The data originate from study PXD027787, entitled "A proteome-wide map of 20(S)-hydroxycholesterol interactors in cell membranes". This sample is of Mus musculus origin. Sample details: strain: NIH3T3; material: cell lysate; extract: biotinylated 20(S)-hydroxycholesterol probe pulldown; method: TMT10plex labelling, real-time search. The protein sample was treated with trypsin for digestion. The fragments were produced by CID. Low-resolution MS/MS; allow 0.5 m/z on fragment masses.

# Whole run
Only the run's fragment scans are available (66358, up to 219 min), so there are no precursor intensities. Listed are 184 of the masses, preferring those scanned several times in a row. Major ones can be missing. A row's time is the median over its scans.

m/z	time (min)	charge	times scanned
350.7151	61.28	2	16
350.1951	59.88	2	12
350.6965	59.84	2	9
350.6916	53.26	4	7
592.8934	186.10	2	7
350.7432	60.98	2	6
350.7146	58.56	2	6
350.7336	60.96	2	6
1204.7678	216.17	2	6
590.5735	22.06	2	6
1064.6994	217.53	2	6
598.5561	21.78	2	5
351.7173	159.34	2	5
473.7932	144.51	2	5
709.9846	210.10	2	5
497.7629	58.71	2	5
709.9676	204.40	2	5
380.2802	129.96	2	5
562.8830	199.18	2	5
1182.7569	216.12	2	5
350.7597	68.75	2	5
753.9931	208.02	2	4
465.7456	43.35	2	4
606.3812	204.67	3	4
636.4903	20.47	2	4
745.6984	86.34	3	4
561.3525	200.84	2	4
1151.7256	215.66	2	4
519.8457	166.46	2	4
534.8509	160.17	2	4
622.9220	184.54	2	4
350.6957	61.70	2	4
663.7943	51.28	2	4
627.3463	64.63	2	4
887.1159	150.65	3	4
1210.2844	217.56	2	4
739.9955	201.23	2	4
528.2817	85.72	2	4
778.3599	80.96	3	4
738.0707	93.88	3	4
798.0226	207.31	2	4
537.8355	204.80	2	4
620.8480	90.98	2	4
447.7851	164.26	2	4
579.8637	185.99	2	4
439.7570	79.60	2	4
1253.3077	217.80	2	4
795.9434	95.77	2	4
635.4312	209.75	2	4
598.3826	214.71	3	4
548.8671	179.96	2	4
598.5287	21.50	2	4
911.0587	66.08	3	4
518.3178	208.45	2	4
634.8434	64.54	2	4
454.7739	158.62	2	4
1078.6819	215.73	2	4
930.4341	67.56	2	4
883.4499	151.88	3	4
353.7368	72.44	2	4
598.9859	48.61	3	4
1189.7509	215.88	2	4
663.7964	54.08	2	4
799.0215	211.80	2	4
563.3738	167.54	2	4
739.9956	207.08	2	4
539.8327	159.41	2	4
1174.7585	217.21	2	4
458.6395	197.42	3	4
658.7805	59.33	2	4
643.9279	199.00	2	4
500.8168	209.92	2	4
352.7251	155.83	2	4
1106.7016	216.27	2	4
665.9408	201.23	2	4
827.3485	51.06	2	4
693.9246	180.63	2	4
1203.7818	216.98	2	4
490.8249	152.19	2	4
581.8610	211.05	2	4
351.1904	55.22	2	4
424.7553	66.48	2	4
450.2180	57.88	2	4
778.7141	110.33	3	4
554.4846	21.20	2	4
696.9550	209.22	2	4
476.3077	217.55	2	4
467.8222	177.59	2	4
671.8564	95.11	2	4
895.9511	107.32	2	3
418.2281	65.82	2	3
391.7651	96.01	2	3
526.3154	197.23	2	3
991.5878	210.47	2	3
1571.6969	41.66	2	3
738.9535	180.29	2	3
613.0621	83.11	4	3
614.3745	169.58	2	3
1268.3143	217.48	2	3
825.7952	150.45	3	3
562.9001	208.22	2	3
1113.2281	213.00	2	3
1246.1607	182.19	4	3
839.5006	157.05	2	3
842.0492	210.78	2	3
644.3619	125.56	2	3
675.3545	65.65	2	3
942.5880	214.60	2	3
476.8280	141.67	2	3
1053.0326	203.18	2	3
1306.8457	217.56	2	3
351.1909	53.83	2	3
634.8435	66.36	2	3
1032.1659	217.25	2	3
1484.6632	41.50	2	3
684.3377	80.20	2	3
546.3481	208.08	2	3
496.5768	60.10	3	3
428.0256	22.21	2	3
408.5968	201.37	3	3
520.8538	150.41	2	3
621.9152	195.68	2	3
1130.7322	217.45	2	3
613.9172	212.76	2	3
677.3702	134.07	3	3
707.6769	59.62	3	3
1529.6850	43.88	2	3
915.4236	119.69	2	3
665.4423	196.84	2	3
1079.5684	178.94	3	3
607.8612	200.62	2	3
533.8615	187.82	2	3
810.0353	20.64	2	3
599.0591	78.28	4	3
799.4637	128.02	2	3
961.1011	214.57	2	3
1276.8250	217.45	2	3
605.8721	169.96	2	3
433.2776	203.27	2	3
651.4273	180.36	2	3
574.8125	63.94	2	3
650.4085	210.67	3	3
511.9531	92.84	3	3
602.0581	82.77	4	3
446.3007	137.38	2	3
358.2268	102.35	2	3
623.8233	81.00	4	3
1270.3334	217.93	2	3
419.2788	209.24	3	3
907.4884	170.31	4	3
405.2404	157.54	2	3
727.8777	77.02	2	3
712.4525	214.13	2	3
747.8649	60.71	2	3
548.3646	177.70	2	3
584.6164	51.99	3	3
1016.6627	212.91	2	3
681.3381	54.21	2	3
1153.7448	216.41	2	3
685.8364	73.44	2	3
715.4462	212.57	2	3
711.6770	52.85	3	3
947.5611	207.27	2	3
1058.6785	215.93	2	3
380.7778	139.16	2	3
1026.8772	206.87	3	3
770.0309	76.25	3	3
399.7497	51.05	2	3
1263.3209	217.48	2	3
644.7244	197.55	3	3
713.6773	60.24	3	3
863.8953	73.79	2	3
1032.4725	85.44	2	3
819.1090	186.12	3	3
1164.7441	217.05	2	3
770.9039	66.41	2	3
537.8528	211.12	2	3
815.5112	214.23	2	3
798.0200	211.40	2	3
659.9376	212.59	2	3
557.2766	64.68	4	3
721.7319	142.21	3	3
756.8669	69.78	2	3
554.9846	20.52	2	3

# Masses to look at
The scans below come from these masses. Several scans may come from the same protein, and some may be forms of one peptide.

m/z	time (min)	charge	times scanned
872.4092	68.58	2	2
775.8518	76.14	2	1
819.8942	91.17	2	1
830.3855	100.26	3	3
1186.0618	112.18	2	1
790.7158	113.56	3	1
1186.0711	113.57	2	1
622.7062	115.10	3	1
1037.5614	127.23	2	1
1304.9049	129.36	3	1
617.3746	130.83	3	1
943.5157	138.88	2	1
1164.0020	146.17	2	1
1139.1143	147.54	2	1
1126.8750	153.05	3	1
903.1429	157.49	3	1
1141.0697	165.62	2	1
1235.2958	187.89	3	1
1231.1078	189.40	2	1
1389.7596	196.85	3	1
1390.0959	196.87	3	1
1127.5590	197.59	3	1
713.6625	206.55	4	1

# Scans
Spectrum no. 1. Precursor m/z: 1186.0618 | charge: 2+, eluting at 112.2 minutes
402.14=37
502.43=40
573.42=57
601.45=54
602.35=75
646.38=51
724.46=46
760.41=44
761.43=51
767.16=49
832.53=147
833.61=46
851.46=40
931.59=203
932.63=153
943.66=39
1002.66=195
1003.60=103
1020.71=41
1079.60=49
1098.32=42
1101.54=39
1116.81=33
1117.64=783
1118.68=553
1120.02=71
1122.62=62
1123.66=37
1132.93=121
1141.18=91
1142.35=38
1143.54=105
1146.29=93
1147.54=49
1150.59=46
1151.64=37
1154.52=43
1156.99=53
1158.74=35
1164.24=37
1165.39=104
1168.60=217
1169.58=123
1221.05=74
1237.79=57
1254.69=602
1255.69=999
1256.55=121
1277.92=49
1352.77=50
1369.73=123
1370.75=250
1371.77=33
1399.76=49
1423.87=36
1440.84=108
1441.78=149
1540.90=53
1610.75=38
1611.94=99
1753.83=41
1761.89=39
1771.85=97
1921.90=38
Best hit: [TMT6plex]-GTNVC[Carbamidomethyl]AVAN[Deamidated]GGC[Carbamidomethyl]QQLC[Carbamidomethyl]LYR, 90%
Ions assigned: 1117.64 b9, 1254.69 y10, 1118.68 b9 13C, 931.59 b7, 1002.66 b8, 932.63 b7 13C, 832.53 b6, 1369.73 y11, 1440.84 y12, 1003.60 b8 13C, 1122.62 y8-H2O, 573.42 a4, 1237.79 y10-NH3, 601.45 b4, 761.43 b5, 1352.77 y11-NH3, 833.61 b6 13C, 724.46 y5, 1753.83 y15-NH3, 502.43 b3, 1610.75 y14

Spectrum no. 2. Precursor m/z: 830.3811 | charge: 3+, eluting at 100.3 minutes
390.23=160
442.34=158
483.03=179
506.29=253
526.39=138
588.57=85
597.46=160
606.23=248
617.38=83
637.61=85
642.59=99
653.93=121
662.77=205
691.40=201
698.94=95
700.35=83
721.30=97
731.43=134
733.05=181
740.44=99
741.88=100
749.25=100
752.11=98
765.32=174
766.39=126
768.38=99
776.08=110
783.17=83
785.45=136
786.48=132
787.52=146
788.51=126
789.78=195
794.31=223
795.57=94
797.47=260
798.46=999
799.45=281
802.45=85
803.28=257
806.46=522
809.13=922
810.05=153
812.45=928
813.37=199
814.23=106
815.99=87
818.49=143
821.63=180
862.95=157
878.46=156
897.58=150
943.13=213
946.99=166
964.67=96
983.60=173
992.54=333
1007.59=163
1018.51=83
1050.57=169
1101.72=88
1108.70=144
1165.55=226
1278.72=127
Best hit: [TMT6plex]-C[Carbamidomethyl]PPNEHSC[Carbamidomethyl]LGTELC[Carbamidomethyl]VPM[Oxidation]SR, 99%
Ions assigned: 806.46 b12++, 992.54 b15++, 506.29 y4, 1165.55 y10, 943.13 b14++, 691.40 b10++, 483.03 b6++, 765.32 y6, 1050.57 y18++, 1007.59 y8, 390.23 b1, 862.95 b13++, 878.46 y7, 1108.70 y9, 526.39 b7++, 1278.72 y11, 741.88 b11++, 964.67 b6

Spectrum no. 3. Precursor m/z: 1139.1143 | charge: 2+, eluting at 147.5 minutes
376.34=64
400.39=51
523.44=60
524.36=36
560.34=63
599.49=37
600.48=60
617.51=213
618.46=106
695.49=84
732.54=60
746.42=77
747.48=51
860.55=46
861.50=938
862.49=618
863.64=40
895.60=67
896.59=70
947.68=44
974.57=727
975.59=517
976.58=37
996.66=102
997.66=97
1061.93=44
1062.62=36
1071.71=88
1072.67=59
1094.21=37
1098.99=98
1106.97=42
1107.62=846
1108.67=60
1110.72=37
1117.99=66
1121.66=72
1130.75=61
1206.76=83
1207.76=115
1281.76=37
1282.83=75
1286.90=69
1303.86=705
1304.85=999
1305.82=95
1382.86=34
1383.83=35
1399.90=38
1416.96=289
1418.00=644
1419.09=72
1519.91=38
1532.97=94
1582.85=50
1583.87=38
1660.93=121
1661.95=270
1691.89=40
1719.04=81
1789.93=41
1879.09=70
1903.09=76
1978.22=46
Best hit: [TMT6plex]-AVC[Carbamidomethyl]GEDLPPLTYDQLK[TMT6plex], 99%
Ions assigned: 861.50 b6, 974.57 b7, 1303.86 y9, 862.49 b6 13C, 975.59 b7 13C, 1416.96 y10, 617.51 y3 or b4, 1660.93 b13 or y12, 996.66 y6, 1071.71 b8, 1206.76 y8, 746.42 b5, 1286.90 y9-NH3, 895.60 y5, 376.34 y1, 560.34 b3, 732.54 y4, 600.48 y3-NH3, 1072.67 b8 13C, 400.39 b2, 1399.90 y10-NH3, 1281.76 b10, 1383.83 b11 13C, 1382.86 b11

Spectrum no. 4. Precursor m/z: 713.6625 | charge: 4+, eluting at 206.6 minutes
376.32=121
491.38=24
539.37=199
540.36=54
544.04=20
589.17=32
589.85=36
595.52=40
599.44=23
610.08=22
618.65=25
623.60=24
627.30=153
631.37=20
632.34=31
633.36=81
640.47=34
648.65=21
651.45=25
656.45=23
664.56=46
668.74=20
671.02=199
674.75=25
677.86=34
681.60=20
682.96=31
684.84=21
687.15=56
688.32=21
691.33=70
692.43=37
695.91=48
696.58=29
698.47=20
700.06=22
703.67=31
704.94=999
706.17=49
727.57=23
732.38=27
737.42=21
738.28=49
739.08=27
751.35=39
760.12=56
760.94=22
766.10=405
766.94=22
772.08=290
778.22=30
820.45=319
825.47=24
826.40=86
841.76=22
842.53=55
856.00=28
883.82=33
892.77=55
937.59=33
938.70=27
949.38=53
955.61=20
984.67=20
Best hit: [TMT6plex]-LSK[TMT6plex]EPAEDILQTLLDSTYK[TMT6plex], 99%
Ions assigned: 820.45 y12++, 539.37 y2, 376.32 y1, 540.36 y2 13C, 727.57 y4, 955.61 y6

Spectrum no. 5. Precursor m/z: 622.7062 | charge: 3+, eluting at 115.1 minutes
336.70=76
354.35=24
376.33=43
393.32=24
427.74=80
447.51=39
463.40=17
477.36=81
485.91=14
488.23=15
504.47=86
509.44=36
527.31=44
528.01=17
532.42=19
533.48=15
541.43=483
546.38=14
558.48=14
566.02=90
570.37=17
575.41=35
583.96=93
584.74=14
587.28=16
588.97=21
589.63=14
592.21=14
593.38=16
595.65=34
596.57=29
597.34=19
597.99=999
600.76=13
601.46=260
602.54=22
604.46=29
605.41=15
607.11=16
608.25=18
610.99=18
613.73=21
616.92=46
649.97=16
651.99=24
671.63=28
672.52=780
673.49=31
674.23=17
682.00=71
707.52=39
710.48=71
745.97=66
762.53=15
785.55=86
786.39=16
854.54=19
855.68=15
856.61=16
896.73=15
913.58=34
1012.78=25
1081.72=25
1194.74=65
Best hit: [TMT6plex]-LAVGHM[Oxidation]VQLPAGAK[TMT6plex], 99%
Ions assigned: 597.99 b9++, 672.52 y5, 541.43 b8++, 504.47 y3, 785.55 y6, 477.36 b7++, 427.74 b6++, 336.70 y5++, 710.48 b12++, 682.00 b11++, 745.97 b13++, 1194.74 b9, 376.33 y1, 707.52 b5, 575.41 y4, 913.58 y7, 673.49 y5 13C, 1012.78 y8, 1081.72 b8, 354.35 b5++, 393.32 y6++, 588.97 b9-H2O++, 786.39 y6 13C

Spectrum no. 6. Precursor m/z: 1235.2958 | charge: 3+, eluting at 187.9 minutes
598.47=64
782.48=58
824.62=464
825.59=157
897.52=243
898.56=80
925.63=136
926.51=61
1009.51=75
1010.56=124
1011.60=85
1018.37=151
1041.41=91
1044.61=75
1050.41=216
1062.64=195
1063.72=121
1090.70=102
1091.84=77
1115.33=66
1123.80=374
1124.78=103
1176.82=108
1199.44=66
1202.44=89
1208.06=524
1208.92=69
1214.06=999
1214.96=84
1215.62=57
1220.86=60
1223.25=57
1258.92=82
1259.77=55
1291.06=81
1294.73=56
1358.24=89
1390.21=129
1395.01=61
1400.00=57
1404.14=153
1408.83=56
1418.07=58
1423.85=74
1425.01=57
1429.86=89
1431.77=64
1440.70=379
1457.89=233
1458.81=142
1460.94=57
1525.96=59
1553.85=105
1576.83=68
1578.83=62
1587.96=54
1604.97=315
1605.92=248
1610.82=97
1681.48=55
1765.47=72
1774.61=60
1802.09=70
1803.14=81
Best hit: [TMT6plex]-LYEFDLINGYFPTVN[Deamidated]YTTM[Oxidation]IHTPENPVIR, 40%; [TMT6plex]-LYEFDLIN[Deamidated]GYFPTVNYTTM[Oxidation]IHTPENPVIR, 35%
Positional isomers that this scan does not fully resolve.
Ions assigned, assuming the first: 824.62 y7, 1440.70 b22++, 1123.80 b7, 1604.97 b11, 1605.92 b11 13C, 897.52 b5, 1457.89 b10, 1050.41 y18++, 1062.64 y9, 825.59 y7 13C, 1404.14 y24++, 1458.81 b10 13C, 925.63 y8, 1390.21 b21++, 1010.56 b6, 1063.72 y9 13C, 1553.85 b24++, 1124.78 b7 13C, 1090.70 b16++, 1610.82 b25++, 1429.86 a10, 1011.60 b6 13C, 1291.06 y22++, 898.56 b5 13C, 1044.61 y9-H2O, 1423.85 y12, 1765.47 b28++, 1431.77 b22-H2O++, 598.47 y5, 926.51 y8 13C, 782.48 b4, 1425.01 y12 13C, 1294.73 b9, 1681.48 y28++, 1587.96 b11-NH3

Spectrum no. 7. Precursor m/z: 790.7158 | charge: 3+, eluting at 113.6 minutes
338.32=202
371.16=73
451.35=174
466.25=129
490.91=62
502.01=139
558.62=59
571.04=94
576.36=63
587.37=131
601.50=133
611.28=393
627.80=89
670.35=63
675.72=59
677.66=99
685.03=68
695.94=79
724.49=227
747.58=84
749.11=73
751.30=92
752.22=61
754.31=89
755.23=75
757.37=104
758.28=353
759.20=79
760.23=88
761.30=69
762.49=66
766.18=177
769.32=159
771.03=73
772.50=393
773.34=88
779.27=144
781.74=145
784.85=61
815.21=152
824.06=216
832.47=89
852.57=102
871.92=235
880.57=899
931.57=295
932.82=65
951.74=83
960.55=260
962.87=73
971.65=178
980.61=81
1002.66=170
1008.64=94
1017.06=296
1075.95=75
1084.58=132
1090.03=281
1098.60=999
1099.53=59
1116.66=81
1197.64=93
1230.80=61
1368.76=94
Compared with scan 1, the neutral mass is about 0.98 Da lighter. Shared peaks include scan 1's b4, b6, b7, b8 and y5.
Best hit: [TMT6plex]-GTNVC[Carbamidomethyl]AVANGGC[Carbamidomethyl]QQLC[Carbamidomethyl]LYR, 99%
Ions assigned: 1098.60 b18++, 880.57 b15++, 611.28 y4, 1017.06 b17++, 931.57 b7, 960.55 b16++, 724.49 y5, 824.06 b14++, 338.32 y2, 451.35 y3, 1002.66 b8, 601.50 b4, 587.37 b10++, 852.57 y6, 571.04 y8++, 1368.76 y11, 1197.64 y9, 627.80 y10++, 832.47 b6, 760.23 b13++, 951.74 b16-H2O++, 1116.66 b9, 980.61 y7, 695.94 b12++, 685.03 y11++, 490.91 y7++, 1230.80 b11, 784.85 prec-H2O+++

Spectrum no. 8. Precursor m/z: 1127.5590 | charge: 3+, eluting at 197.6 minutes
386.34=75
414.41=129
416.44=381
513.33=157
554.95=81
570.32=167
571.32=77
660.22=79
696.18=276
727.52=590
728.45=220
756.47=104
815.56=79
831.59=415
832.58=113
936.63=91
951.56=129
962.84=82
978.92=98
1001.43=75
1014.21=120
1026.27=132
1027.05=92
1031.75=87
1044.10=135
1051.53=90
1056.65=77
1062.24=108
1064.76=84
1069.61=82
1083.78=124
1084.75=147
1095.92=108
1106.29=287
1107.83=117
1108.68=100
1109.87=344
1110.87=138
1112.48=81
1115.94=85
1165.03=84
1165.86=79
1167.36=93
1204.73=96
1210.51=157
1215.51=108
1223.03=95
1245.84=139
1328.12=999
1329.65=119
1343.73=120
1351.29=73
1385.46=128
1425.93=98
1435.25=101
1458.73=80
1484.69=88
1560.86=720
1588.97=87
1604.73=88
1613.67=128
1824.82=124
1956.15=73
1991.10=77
Best hit: [TMT6plex]-AIVVDPLNGWMYWTDWEEDPK[TMT6plex]DSR, 99%
Ions assigned: 727.52 b5, 831.59 y5, 416.44 y5++, 696.18 y9++, 728.45 b5 13C, 513.33 b3, 1044.10 y14++, 414.41 b2, 1385.46 y20++, 832.58 y5 13C, 1425.93 b11, 978.92 y13++, 1204.73 y8, 1223.03 y17++, 1051.53 b8, 1484.69 y22++, 1588.97 b12, 554.95 b9++, 815.56 y17+++, 1991.10 b15, 386.34 a2, 1956.15 y13

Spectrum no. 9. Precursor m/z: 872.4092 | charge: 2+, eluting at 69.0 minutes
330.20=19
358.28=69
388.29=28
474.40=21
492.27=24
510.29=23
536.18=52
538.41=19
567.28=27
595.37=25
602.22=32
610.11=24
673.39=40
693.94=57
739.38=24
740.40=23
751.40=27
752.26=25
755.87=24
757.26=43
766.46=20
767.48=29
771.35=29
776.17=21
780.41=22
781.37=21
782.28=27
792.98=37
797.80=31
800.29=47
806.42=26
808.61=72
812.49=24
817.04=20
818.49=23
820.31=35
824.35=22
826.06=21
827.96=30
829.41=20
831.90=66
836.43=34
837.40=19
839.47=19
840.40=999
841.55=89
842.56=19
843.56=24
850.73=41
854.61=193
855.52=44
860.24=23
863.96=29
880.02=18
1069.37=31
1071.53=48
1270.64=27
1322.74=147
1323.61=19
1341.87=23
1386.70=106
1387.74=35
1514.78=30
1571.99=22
Best hit: [TMT6plex]-QPM[Oxidation]APNPC[Carbamidomethyl]EANGGR, 90%
Ions assigned: 1386.70 y13, 358.28 b1, 693.94 y13++, 1071.53 y10, 673.39 b4, 1387.74 y13 13C, 602.22 b3, 1270.64 b9, 474.40 y5, 330.20 a1

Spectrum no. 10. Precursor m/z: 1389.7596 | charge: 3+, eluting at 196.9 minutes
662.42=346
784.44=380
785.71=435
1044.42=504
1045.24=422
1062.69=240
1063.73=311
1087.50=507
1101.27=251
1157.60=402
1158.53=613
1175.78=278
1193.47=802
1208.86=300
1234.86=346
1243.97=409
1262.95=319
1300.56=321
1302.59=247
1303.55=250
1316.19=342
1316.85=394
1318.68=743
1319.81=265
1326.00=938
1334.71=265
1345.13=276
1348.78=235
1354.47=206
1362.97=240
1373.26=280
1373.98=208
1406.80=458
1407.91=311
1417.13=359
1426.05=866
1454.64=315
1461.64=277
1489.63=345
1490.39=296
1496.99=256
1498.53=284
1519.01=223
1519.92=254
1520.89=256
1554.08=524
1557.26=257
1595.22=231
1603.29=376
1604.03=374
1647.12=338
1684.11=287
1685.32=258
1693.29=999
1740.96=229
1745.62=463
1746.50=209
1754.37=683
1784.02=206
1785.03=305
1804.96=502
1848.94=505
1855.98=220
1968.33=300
Best hit: [TMT6plex]-NEPVDR[Deamidated]PPVLLIANSQNILATYLSGAQVSTITPTSTR, 30%; [TMT6plex]-NEPVDRPPVLLIANSQN[Deamidated]ILATYLSGAQVSTITPTSTR, 25%; [TMT6plex]-NEPVDRPPVLLIAN[Deamidated]SQNILATYLSGAQVSTITPTSTR, 10%; [TMT6plex]-N[Deamidated]EPVDRPPVLLIANSQNILATYLSGAQVSTITPTSTR, 10%
Positional isomers that this scan does not fully resolve.
Ions assigned, assuming the first: 1193.47 b20++, 1318.68 y13, 1243.97 b21++, 1157.60 b19++, 784.44 b5, 1603.29 b28++, 1234.86 b9 or b21-H2O++, 662.42 y6, 1489.63 b26++, 1319.81 y13 13C, 1519.92 y15 13C, 1101.27 b18++, 1062.69 y10, 1740.96 b14-H2O or y33-H2O++, 1519.01 y15, 1354.47 y26++

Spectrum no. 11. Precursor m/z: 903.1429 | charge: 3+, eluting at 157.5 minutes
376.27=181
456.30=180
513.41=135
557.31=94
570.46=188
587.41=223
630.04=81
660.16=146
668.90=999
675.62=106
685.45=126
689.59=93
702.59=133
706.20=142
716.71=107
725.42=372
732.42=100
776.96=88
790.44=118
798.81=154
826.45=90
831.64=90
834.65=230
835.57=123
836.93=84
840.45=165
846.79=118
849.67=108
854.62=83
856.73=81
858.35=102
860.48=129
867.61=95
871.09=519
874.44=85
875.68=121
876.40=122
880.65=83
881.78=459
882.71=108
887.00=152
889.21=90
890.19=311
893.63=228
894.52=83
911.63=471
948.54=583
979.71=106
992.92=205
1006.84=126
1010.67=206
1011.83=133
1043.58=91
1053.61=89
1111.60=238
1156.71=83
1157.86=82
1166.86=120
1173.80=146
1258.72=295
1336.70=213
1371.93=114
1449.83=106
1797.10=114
Best hit: [TMT6plex]-DTFLQNPQYIFTVPEDGHK[TMT6plex], 99%
Ions assigned: 668.90 b9++, 948.54 b6, 911.63 y6, 725.42 b10++, 890.19 b13-H2O++, 1258.72 y9, 1111.60 y8, 834.65 b5, 587.41 y13+++ or b8++, 1336.70 b9, 1010.67 y7, 570.46 y3, 376.27 y1, 456.30 y6++, 840.45 b12-H2O++, 660.16 b9-H2O++, 513.41 y2, 1011.83 y7 13C, 685.45 y4, 835.57 b5 13C, 1166.86 b18++, 1371.93 y10, 1797.10 b13, 849.67 b12++, 716.71 b10-H2O++, 1449.83 b10, 1156.71 b8-NH3, 880.65 y13++, 630.04 y9++

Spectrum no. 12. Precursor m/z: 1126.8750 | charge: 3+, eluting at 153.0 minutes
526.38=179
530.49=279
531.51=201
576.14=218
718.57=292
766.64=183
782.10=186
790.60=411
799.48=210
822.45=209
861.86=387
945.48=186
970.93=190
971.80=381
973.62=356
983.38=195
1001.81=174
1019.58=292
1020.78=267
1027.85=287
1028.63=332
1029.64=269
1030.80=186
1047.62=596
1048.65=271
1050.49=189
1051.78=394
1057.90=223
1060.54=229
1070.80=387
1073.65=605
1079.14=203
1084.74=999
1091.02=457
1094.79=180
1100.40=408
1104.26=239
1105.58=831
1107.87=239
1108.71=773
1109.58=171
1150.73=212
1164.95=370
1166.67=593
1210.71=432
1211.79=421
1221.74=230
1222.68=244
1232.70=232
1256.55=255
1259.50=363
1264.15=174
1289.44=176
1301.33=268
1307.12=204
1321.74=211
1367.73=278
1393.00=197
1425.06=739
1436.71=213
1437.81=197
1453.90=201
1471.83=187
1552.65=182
Best hit: [TMT6plex]-DGIHN[Deamidated]VEGVAVDWM[Oxidation]GDNLYWTDDGPK[TMT6plex], 50%; [TMT6plex]-DGIHNVEGVAVDWM[Oxidation]GDNLYWTDDGPK[TMT6plex] selected as M+1, 15%; [TMT6plex]-DGIHNVEGVAVDWM[Oxidation]GDN[Deamidated]LYWTDDGPK[TMT6plex], 10%
Ions assigned, assuming the first: 1425.06 b23++, 1047.62 y7, 1166.67 b19++, 1210.71 y8, 971.80 b16++, 1259.50 b20++, 1028.63 b17++, 1019.58 b17-H2O++, 530.49 y3, 1367.73 b22++, 1048.65 y7 13C, 1301.33 b21-H2O++, 1222.68 b10, 1436.71 b12, 1321.74 b11, 1079.14 y16++, 1453.90 b24++, 1552.65 y11

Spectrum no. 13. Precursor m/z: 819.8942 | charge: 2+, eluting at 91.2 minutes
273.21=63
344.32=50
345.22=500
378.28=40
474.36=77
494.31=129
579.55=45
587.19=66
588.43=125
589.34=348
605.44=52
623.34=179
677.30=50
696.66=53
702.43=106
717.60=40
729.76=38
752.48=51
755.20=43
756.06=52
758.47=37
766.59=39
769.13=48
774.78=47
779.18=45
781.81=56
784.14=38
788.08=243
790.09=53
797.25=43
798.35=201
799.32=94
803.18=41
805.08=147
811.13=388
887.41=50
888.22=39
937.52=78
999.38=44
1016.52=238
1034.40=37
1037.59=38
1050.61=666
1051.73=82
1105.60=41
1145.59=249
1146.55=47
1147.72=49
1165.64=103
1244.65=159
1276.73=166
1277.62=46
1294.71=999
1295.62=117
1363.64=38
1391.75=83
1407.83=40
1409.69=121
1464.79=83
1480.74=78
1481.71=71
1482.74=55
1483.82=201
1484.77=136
Best hit: [TMT6plex]-N[Deamidated]EDLNAEEVYGR, 98%
Ions assigned: 1294.71 y11, 1050.61 y9, 345.22 b1, 811.13 prec-H2O++, 589.34 b3, 1145.59 b8, 1016.52 b7, 798.35 b5-H2O, 623.34 y5, 1276.73 y11-H2O, 1244.65 b9, 494.31 y4, 1295.62 y11 13C, 702.43 b4, 1165.64 y10, 799.32 b5-H2O 13C, 1464.79 b11, 1051.73 y9 13C, 937.52 y8, 474.36 b2, 605.44 y5-H2O, 752.48 y6, 887.41 b6, 1147.72 y10-H2O, 1146.55 b8 13C, 1407.83 b10, 378.28 y3-NH3

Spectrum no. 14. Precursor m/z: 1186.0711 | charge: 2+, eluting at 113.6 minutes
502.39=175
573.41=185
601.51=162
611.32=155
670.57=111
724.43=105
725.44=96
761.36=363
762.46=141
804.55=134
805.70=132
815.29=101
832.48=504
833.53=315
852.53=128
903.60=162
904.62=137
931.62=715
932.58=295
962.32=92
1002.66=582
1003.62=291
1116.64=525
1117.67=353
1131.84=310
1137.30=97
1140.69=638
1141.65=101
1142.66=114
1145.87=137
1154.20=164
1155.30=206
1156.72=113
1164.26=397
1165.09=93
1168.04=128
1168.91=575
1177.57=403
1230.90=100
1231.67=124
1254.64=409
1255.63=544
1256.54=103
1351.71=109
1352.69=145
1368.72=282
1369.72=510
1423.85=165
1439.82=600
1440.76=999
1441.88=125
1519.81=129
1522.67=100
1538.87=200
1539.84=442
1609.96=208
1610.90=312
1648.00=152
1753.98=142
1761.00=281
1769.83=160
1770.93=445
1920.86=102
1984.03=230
The same precursor as scan 1. Shared peaks include that scan's b6, b7, b8, y5, y10, y11, y12 and y14.
Best hit: [TMT6plex]-GTNVC[Carbamidomethyl]AVAN[Deamidated]GGC[Carbamidomethyl]QQLC[Carbamidomethyl]LYR, 85%
Ions assigned: 1440.76 y12, 931.62 b7, 1140.69 y8, 1002.66 b8, 1369.72 y11, 832.48 b6, 1770.93 y15, 1539.84 y13, 1254.64 y10, 761.36 b5, 833.53 b6 13C, 1610.90 y14, 932.58 b7 13C, 1003.62 b8 13C, 1761.00 b15, 1984.03 y17, 573.41 a4, 502.39 b3, 903.60 a7, 601.51 b4, 611.32 y4, 1648.00 b14, 1352.69 y11-NH3, 762.46 b5 13C, 804.55 a6, 1519.81 b13, 852.53 y6, 1441.88 y12 13C, 1231.67 b11, 1156.72 b10-H2O, 1351.71 y11-H2O, 724.43 y5, 1920.86 b16, 1141.65 y8 13C

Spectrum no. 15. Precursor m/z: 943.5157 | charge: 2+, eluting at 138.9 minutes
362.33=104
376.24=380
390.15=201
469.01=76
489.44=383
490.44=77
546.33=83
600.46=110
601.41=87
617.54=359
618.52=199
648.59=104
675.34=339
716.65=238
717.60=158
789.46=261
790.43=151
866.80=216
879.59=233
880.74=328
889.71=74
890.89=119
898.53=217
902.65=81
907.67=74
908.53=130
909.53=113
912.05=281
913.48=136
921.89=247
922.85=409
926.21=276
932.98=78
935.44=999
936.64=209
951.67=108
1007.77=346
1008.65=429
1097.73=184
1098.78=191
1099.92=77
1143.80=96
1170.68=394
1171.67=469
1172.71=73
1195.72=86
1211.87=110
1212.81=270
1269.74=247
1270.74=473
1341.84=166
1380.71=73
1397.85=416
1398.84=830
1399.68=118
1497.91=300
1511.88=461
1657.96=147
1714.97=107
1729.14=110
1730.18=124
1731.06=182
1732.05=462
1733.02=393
Best hit: [TMT6plex]-C[Carbamidomethyl]VGENFAYVQIK[TMT6plex], 99%
Ions assigned: 935.44 prec-NH3++, 1397.85 y10, 1170.68 b8, 489.44 y2, 376.24 y1, 617.54 y3, 675.34 b4, 789.46 b5, 1269.74 b9, 716.65 y4, 879.59 y5, 1097.73 y7, 790.43 b5 13C, 908.53 a6, 1211.87 y8, 600.46 y3-NH3, 362.33 a1, 546.33 b3, 490.44 y2 13C, 1380.71 b10-NH3

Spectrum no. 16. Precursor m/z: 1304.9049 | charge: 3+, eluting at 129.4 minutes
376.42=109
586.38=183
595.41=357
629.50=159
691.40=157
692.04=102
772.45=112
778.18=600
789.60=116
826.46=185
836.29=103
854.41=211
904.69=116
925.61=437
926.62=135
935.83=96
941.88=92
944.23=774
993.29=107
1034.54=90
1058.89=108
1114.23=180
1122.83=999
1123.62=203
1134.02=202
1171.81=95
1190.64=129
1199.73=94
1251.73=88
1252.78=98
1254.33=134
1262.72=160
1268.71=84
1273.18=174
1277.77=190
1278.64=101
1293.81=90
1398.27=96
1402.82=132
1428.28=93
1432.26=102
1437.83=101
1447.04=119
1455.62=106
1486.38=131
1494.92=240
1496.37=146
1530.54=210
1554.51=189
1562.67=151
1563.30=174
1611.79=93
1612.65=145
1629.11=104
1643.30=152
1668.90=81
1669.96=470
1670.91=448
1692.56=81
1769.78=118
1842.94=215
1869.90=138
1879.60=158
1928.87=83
Best hit: [TMT6plex]-TSLC[Carbamidomethyl]YAPSWVC[Carbamidomethyl]DGANDC[Carbamidomethyl]GDYSDERDC[Carbamidomethyl]PGVK[TMT6plex], 90%
Ions assigned: 1122.83 y18++ or b18++, 944.23 y14++, 778.18 y11++ or b11++, 1669.96 y12 or b12, 925.61 b6, 595.41 y8++, 1494.92 y24++, 854.41 b5, 1530.54 y25++, 1277.77 b9-H2O, 629.50 y4, 691.40 b4, 1562.67 b25++, 1496.37 b24-H2O++, 1869.90 y14-NH3, 926.62 b6 13C, 1402.82 y22++, 789.60 y5, 904.69 y6, 772.45 y5-NH3, 376.42 y1, 1058.89 y16++, 1278.64 b9-H2O 13C, 1252.78 b20-H2O++, 935.83 y22+++, 1611.79 y26++

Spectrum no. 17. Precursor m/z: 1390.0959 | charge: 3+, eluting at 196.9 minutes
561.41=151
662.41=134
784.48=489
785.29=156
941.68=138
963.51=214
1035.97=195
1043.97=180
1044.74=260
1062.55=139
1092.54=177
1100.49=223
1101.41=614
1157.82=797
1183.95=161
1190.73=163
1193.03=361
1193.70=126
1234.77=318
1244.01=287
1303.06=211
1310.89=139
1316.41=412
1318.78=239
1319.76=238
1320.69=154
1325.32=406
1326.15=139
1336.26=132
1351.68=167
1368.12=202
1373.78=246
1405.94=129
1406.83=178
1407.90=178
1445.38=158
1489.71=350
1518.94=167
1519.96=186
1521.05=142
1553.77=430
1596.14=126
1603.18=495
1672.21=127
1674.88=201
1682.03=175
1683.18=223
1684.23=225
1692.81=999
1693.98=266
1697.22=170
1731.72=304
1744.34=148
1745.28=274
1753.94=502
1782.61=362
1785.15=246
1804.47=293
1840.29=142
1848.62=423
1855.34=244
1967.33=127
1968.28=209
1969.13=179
Best hit: [TMT6plex]-N[Deamidated]EPVDRPPVLLIANSQNILATYLSGAQVSTITPTSTR selected as M+1, 45%; [TMT6plex]-NEPVDRPPVLLIAN[Deamidated]SQNILATYLSGAQVSTITPTSTR selected as M+1, 20%; [TMT6plex]-NEPVDRPPVLLIANSQN[Deamidated]ILATYLSGAQVSTITPTSTR selected as M+1, 20%
Ions assigned, assuming the first: 1157.82 b19++, 1101.41 b18++, 1753.94 b31++, 1603.18 b28++, 1553.77 b27++, 1316.41 b22-H2O++, 1325.32 b22++, 1193.03 b20++, 1489.71 b26++, 1234.77 b9, 1804.47 b32++, 1244.01 b21++, 1044.74 b17++ or y10-H2O, 1318.78 y13, 1319.76 y13 13C, 1683.18 y32-H2O++, 963.51 y9, 1519.96 y15 13C, 1682.03 y16, 1697.22 b30++, 1518.94 y15, 1190.73 y11, 561.41 y5, 1062.55 y10, 941.68 b6, 662.41 y6, 1405.94 y14

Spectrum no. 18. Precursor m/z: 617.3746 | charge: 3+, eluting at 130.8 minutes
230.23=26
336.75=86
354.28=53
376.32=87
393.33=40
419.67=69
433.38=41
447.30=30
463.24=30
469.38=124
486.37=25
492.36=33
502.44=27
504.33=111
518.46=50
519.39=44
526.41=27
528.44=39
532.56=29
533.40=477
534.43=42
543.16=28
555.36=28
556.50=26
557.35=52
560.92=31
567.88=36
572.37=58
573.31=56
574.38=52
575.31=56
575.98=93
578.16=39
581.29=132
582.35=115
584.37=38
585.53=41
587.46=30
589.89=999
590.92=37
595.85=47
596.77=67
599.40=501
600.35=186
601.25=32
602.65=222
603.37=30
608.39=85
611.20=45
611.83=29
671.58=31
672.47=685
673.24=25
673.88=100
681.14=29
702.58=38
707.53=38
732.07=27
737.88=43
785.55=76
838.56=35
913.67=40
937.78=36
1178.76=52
Compared with scan 5, the neutral mass is about 15.99 Da lighter. Recurring here: that scan's y1, y3, y4, y5, y5++, y6, y6++ and y7. Moved by the same mass, divided by the ion's charge: scan 5's b7++ to 469.38, b8++ to 533.40, b9 to 1178.76, b9++ to 589.89, b11++ to 673.88.
Best hit: [TMT6plex]-LAVGHMVQLPAGAK[TMT6plex], 99%
Ions assigned: 589.89 b9++, 672.47 y5, 533.40 b8++, 581.29 b9-H2O++ or b9-NH3++, 469.38 b7++, 504.33 y3, 673.88 b11++, 376.32 y1, 336.75 y5++, 785.55 y6, 572.37 y9++, 575.31 y4, 354.28 b5++, 1178.76 b9, 393.33 y6++, 913.67 y7, 702.58 b12++, 707.53 b5, 838.56 b6, 447.30 y2, 486.37 y3-H2O

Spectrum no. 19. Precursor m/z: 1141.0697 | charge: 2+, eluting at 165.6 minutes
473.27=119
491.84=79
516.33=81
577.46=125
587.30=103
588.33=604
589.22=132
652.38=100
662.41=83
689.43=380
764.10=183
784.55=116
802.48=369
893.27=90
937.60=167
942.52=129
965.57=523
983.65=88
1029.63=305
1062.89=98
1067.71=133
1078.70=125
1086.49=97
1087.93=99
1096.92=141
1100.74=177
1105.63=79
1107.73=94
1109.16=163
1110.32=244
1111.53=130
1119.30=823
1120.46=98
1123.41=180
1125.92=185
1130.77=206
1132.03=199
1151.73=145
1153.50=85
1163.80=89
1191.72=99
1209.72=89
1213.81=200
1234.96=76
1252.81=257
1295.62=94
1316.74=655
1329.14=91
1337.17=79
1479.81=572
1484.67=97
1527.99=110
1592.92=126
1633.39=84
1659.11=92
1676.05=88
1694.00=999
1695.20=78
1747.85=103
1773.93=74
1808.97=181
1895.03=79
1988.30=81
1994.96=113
Best hit: [TMT6plex]-GWDTLYWTSYTTSTITR, 99%
Ions assigned: 1694.00 y14, 1316.74 y11, 588.33 b3, 1479.81 y12, 965.57 b6, 689.43 b4, 802.48 b5, 1029.63 y9, 1252.81 b8, 1130.77 y10, 1132.03 prec-H2O++, 1808.97 y15, 937.60 a6, 1151.73 b7, 589.22 b3 13C, 942.52 y8, 1592.92 y13, 577.46 y5, 473.27 b2, 784.55 b5-H2O, 1994.96 y16, 1695.20 y14 13C, 1773.93 b13-H2O

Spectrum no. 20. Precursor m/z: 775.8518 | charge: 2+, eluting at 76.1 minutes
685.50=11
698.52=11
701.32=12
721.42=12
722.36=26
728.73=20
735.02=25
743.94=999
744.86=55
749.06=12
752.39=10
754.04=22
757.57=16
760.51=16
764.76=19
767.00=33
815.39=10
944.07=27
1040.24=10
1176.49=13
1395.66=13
Best hit: [TMT6plex]-SC[Carbamidomethyl]M[Oxidation]C[Carbamidomethyl]TAGYSLR, 60%
Ions assigned: 767.00 prec-H2O++, 1176.49 b8

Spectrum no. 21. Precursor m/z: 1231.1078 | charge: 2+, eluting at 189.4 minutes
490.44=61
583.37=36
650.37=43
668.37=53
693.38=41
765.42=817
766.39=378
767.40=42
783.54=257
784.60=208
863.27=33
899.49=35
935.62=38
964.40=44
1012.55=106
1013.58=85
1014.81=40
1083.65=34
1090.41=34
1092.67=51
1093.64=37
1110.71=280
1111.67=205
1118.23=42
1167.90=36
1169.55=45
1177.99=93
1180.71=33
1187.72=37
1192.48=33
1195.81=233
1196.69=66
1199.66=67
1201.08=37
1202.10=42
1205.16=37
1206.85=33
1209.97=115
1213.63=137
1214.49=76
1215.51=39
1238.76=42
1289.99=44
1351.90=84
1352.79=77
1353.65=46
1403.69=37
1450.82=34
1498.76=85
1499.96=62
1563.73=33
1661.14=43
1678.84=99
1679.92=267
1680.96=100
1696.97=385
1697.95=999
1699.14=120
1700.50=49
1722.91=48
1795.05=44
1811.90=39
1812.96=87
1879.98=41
Best hit: [TMT6plex]-LFC[Carbamidomethyl]DPTFLPENDSLFFNR, 99%
Ions assigned: 765.42 b4, 1696.97 y14, 766.39 b4 13C, 1110.71 b7, 1679.92 y14-NH3, 783.54 y6, 1195.81 a8, 1111.67 b7 13C, 1012.55 y8, 1680.96 y14-NH3 13C, 1678.84 b12, 1013.58 y8 13C, 1498.76 y12, 1351.90 y11, 1352.79 y11 13C, 1499.96 y12 13C, 490.44 b2, 1092.67 b7-H2O, 650.37 b3, 1238.76 y10, 1811.90 y15, 935.62 a6, 583.37 y4, 1563.73 b11

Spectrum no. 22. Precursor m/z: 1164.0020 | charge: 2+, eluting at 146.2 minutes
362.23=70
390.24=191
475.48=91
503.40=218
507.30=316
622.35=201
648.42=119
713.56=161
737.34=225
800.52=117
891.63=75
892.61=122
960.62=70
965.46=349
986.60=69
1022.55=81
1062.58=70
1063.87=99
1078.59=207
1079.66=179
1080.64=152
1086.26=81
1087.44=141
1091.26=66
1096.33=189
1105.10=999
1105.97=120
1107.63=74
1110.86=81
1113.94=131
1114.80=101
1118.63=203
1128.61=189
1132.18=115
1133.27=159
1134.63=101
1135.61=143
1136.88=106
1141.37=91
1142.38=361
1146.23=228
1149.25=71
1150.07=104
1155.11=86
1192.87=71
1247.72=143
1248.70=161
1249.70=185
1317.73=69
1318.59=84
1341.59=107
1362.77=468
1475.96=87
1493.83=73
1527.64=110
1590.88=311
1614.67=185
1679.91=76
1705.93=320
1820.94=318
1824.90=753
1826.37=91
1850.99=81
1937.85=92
Best hit: [TMT6plex]-C[Carbamidomethyl]IPISWTC[Carbamidomethyl]DLDDDC[Carbamidomethyl]GDR, 99%
Ions assigned: 1824.90 y15, 1362.77 b9, 965.46 y8, 1705.93 b12, 1820.94 b13, 507.30 y4, 1590.88 b11, 737.34 y6, 503.40 b2, 622.35 y5, 390.24 b1, 1614.67 y13, 713.56 b4, 1247.72 b8, 800.52 b5, 1527.64 y12, 1341.59 y11, 1937.85 y16, 475.48 a2, 1475.96 b10, 1155.11 prec-H2O++, 362.23 a1, 1062.58 y9-H2O, 960.62 y16-H2O++, 986.60 b6

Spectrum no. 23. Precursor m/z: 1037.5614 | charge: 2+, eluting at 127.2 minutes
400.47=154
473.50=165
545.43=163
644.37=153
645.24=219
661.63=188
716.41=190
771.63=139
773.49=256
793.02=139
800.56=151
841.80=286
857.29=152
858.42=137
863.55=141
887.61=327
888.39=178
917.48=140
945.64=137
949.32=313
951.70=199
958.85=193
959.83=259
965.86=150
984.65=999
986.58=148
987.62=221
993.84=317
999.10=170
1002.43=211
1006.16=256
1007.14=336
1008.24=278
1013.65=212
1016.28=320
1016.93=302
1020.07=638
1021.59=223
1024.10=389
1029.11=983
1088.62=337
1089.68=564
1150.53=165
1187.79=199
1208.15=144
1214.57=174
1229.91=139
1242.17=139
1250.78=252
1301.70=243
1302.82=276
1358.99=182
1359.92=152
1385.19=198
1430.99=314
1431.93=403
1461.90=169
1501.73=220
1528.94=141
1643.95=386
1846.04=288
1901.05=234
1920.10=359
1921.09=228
Best hit: [TMT6plex]-TTIVENVGSVEGLAYHR, 99%
Ions assigned: 1088.62 y10, 887.61 b6, 1430.99 y13, 773.49 b5, 1301.70 y12, 1013.65 y9-H2O, 1187.79 y11, 716.41 y6, 545.43 b3, 644.37 b4, 986.58 b7, 1528.94 b13, 863.55 y16-H2O++

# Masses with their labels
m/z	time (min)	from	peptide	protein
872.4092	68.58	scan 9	[TMT6plex]-QPM[Oxidation]APNPC[Carbamidomethyl]EANGGR	Lrp1
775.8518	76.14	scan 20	[TMT6plex]-SC[Carbamidomethyl]M[Oxidation]C[Carbamidomethyl]TAGYSLR (uncertain)	Lrp1, if the peptide is right
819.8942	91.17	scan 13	[TMT6plex]-N[Deamidated]EDLNAEEVYGR	Cyp51a1
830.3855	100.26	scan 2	[TMT6plex]-C[Carbamidomethyl]PPNEHSC[Carbamidomethyl]LGTELC[Carbamidomethyl]VPM[Oxidation]SR	Lrp1
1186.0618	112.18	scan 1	[TMT6plex]-GTNVC[Carbamidomethyl]AVAN[Deamidated]GGC[Carbamidomethyl]QQLC[Carbamidomethyl]LYR	Lrp1
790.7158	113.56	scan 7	[TMT6plex]-GTNVC[Carbamidomethyl]AVANGGC[Carbamidomethyl]QQLC[Carbamidomethyl]LYR	Lrp1
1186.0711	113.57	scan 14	[TMT6plex]-GTNVC[Carbamidomethyl]AVAN[Deamidated]GGC[Carbamidomethyl]QQLC[Carbamidomethyl]LYR	Lrp1
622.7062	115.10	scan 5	[TMT6plex]-LAVGHM[Oxidation]VQLPAGAK[TMT6plex]	Cyp51a1
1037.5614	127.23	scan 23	[TMT6plex]-TTIVENVGSVEGLAYHR	Lrp1
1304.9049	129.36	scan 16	[TMT6plex]-TSLC[Carbamidomethyl]YAPSWVC[Carbamidomethyl]DGANDC[Carbamidomethyl]GDYSDERDC[Carbamidomethyl]PGVK[TMT6plex]	Lrp1
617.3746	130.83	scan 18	[TMT6plex]-LAVGHMVQLPAGAK[TMT6plex]	Cyp51a1
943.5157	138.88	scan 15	[TMT6plex]-C[Carbamidomethyl]VGENFAYVQIK[TMT6plex]	Cyp51a1
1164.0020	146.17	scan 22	[TMT6plex]-C[Carbamidomethyl]IPISWTC[Carbamidomethyl]DLDDDC[Carbamidomethyl]GDR	Lrp1
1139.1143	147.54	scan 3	[TMT6plex]-AVC[Carbamidomethyl]GEDLPPLTYDQLK[TMT6plex]	Cyp51a1
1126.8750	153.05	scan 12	[TMT6plex]-DGIHN[Deamidated]VEGVAVDWM[Oxidation]GDNLYWTDDGPK[TMT6plex] (uncertain)	Lrp1, if the peptide is right
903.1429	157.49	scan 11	[TMT6plex]-DTFLQNPQYIFTVPEDGHK[TMT6plex]	Capn6
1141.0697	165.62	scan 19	[TMT6plex]-GWDTLYWTSYTTSTITR	Lrp1
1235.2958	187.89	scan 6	[TMT6plex]-LYEFDLINGYFPTVN[Deamidated]YTTM[Oxidation]IHTPENPVIR (only a guess)	Cyp51a1, if the peptide is right
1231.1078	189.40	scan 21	[TMT6plex]-LFC[Carbamidomethyl]DPTFLPENDSLFFNR	Capn6
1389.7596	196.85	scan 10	[TMT6plex]-NEPVDR[Deamidated]PPVLLIANSQNILATYLSGAQVSTITPTSTR (only a guess)	Lrp1, if the peptide is right
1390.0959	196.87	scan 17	[TMT6plex]-N[Deamidated]EPVDRPPVLLIANSQNILATYLSGAQVSTITPTSTR selected as M+1 (uncertain)	Lrp1
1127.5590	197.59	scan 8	[TMT6plex]-AIVVDPLNGWMYWTDWEEDPK[TMT6plex]DSR	Lrp1
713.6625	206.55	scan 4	[TMT6plex]-LSK[TMT6plex]EPAEDILQTLLDSTYK[TMT6plex]	Cyp51a1

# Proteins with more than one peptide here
- Scans 1, 2, 7, 8, 9, 14, 16, 17, 19, 22 and 23: 9 peptides of Prolow-density lipoprotein receptor-related protein 1 (Lrp1, Q91ZX7). These scans cover residues 73-91, 193-229, 653-676, 949-965, 1534-1547, 2156-2174, 2277-2310 and 2664-2693 of its 4545 residues. Scans 10, 12 and 20 may belong here too.
- Scans 3, 4, 5, 13, 15 and 18: 5 peptides of Lanosterol 14-alpha demethylase (Cyp51a1, Q8K0C4). These scans cover residues 46-59, 122-133, 273-291, 343-358 and 449-460 of its 503 residues. Scan 6 may belong here too.
- Scans 11 and 21: 2 peptides of Calpain-6 (Capn6, O35646). These scans cover residues 26-43 and 379-397 of its 641 residues.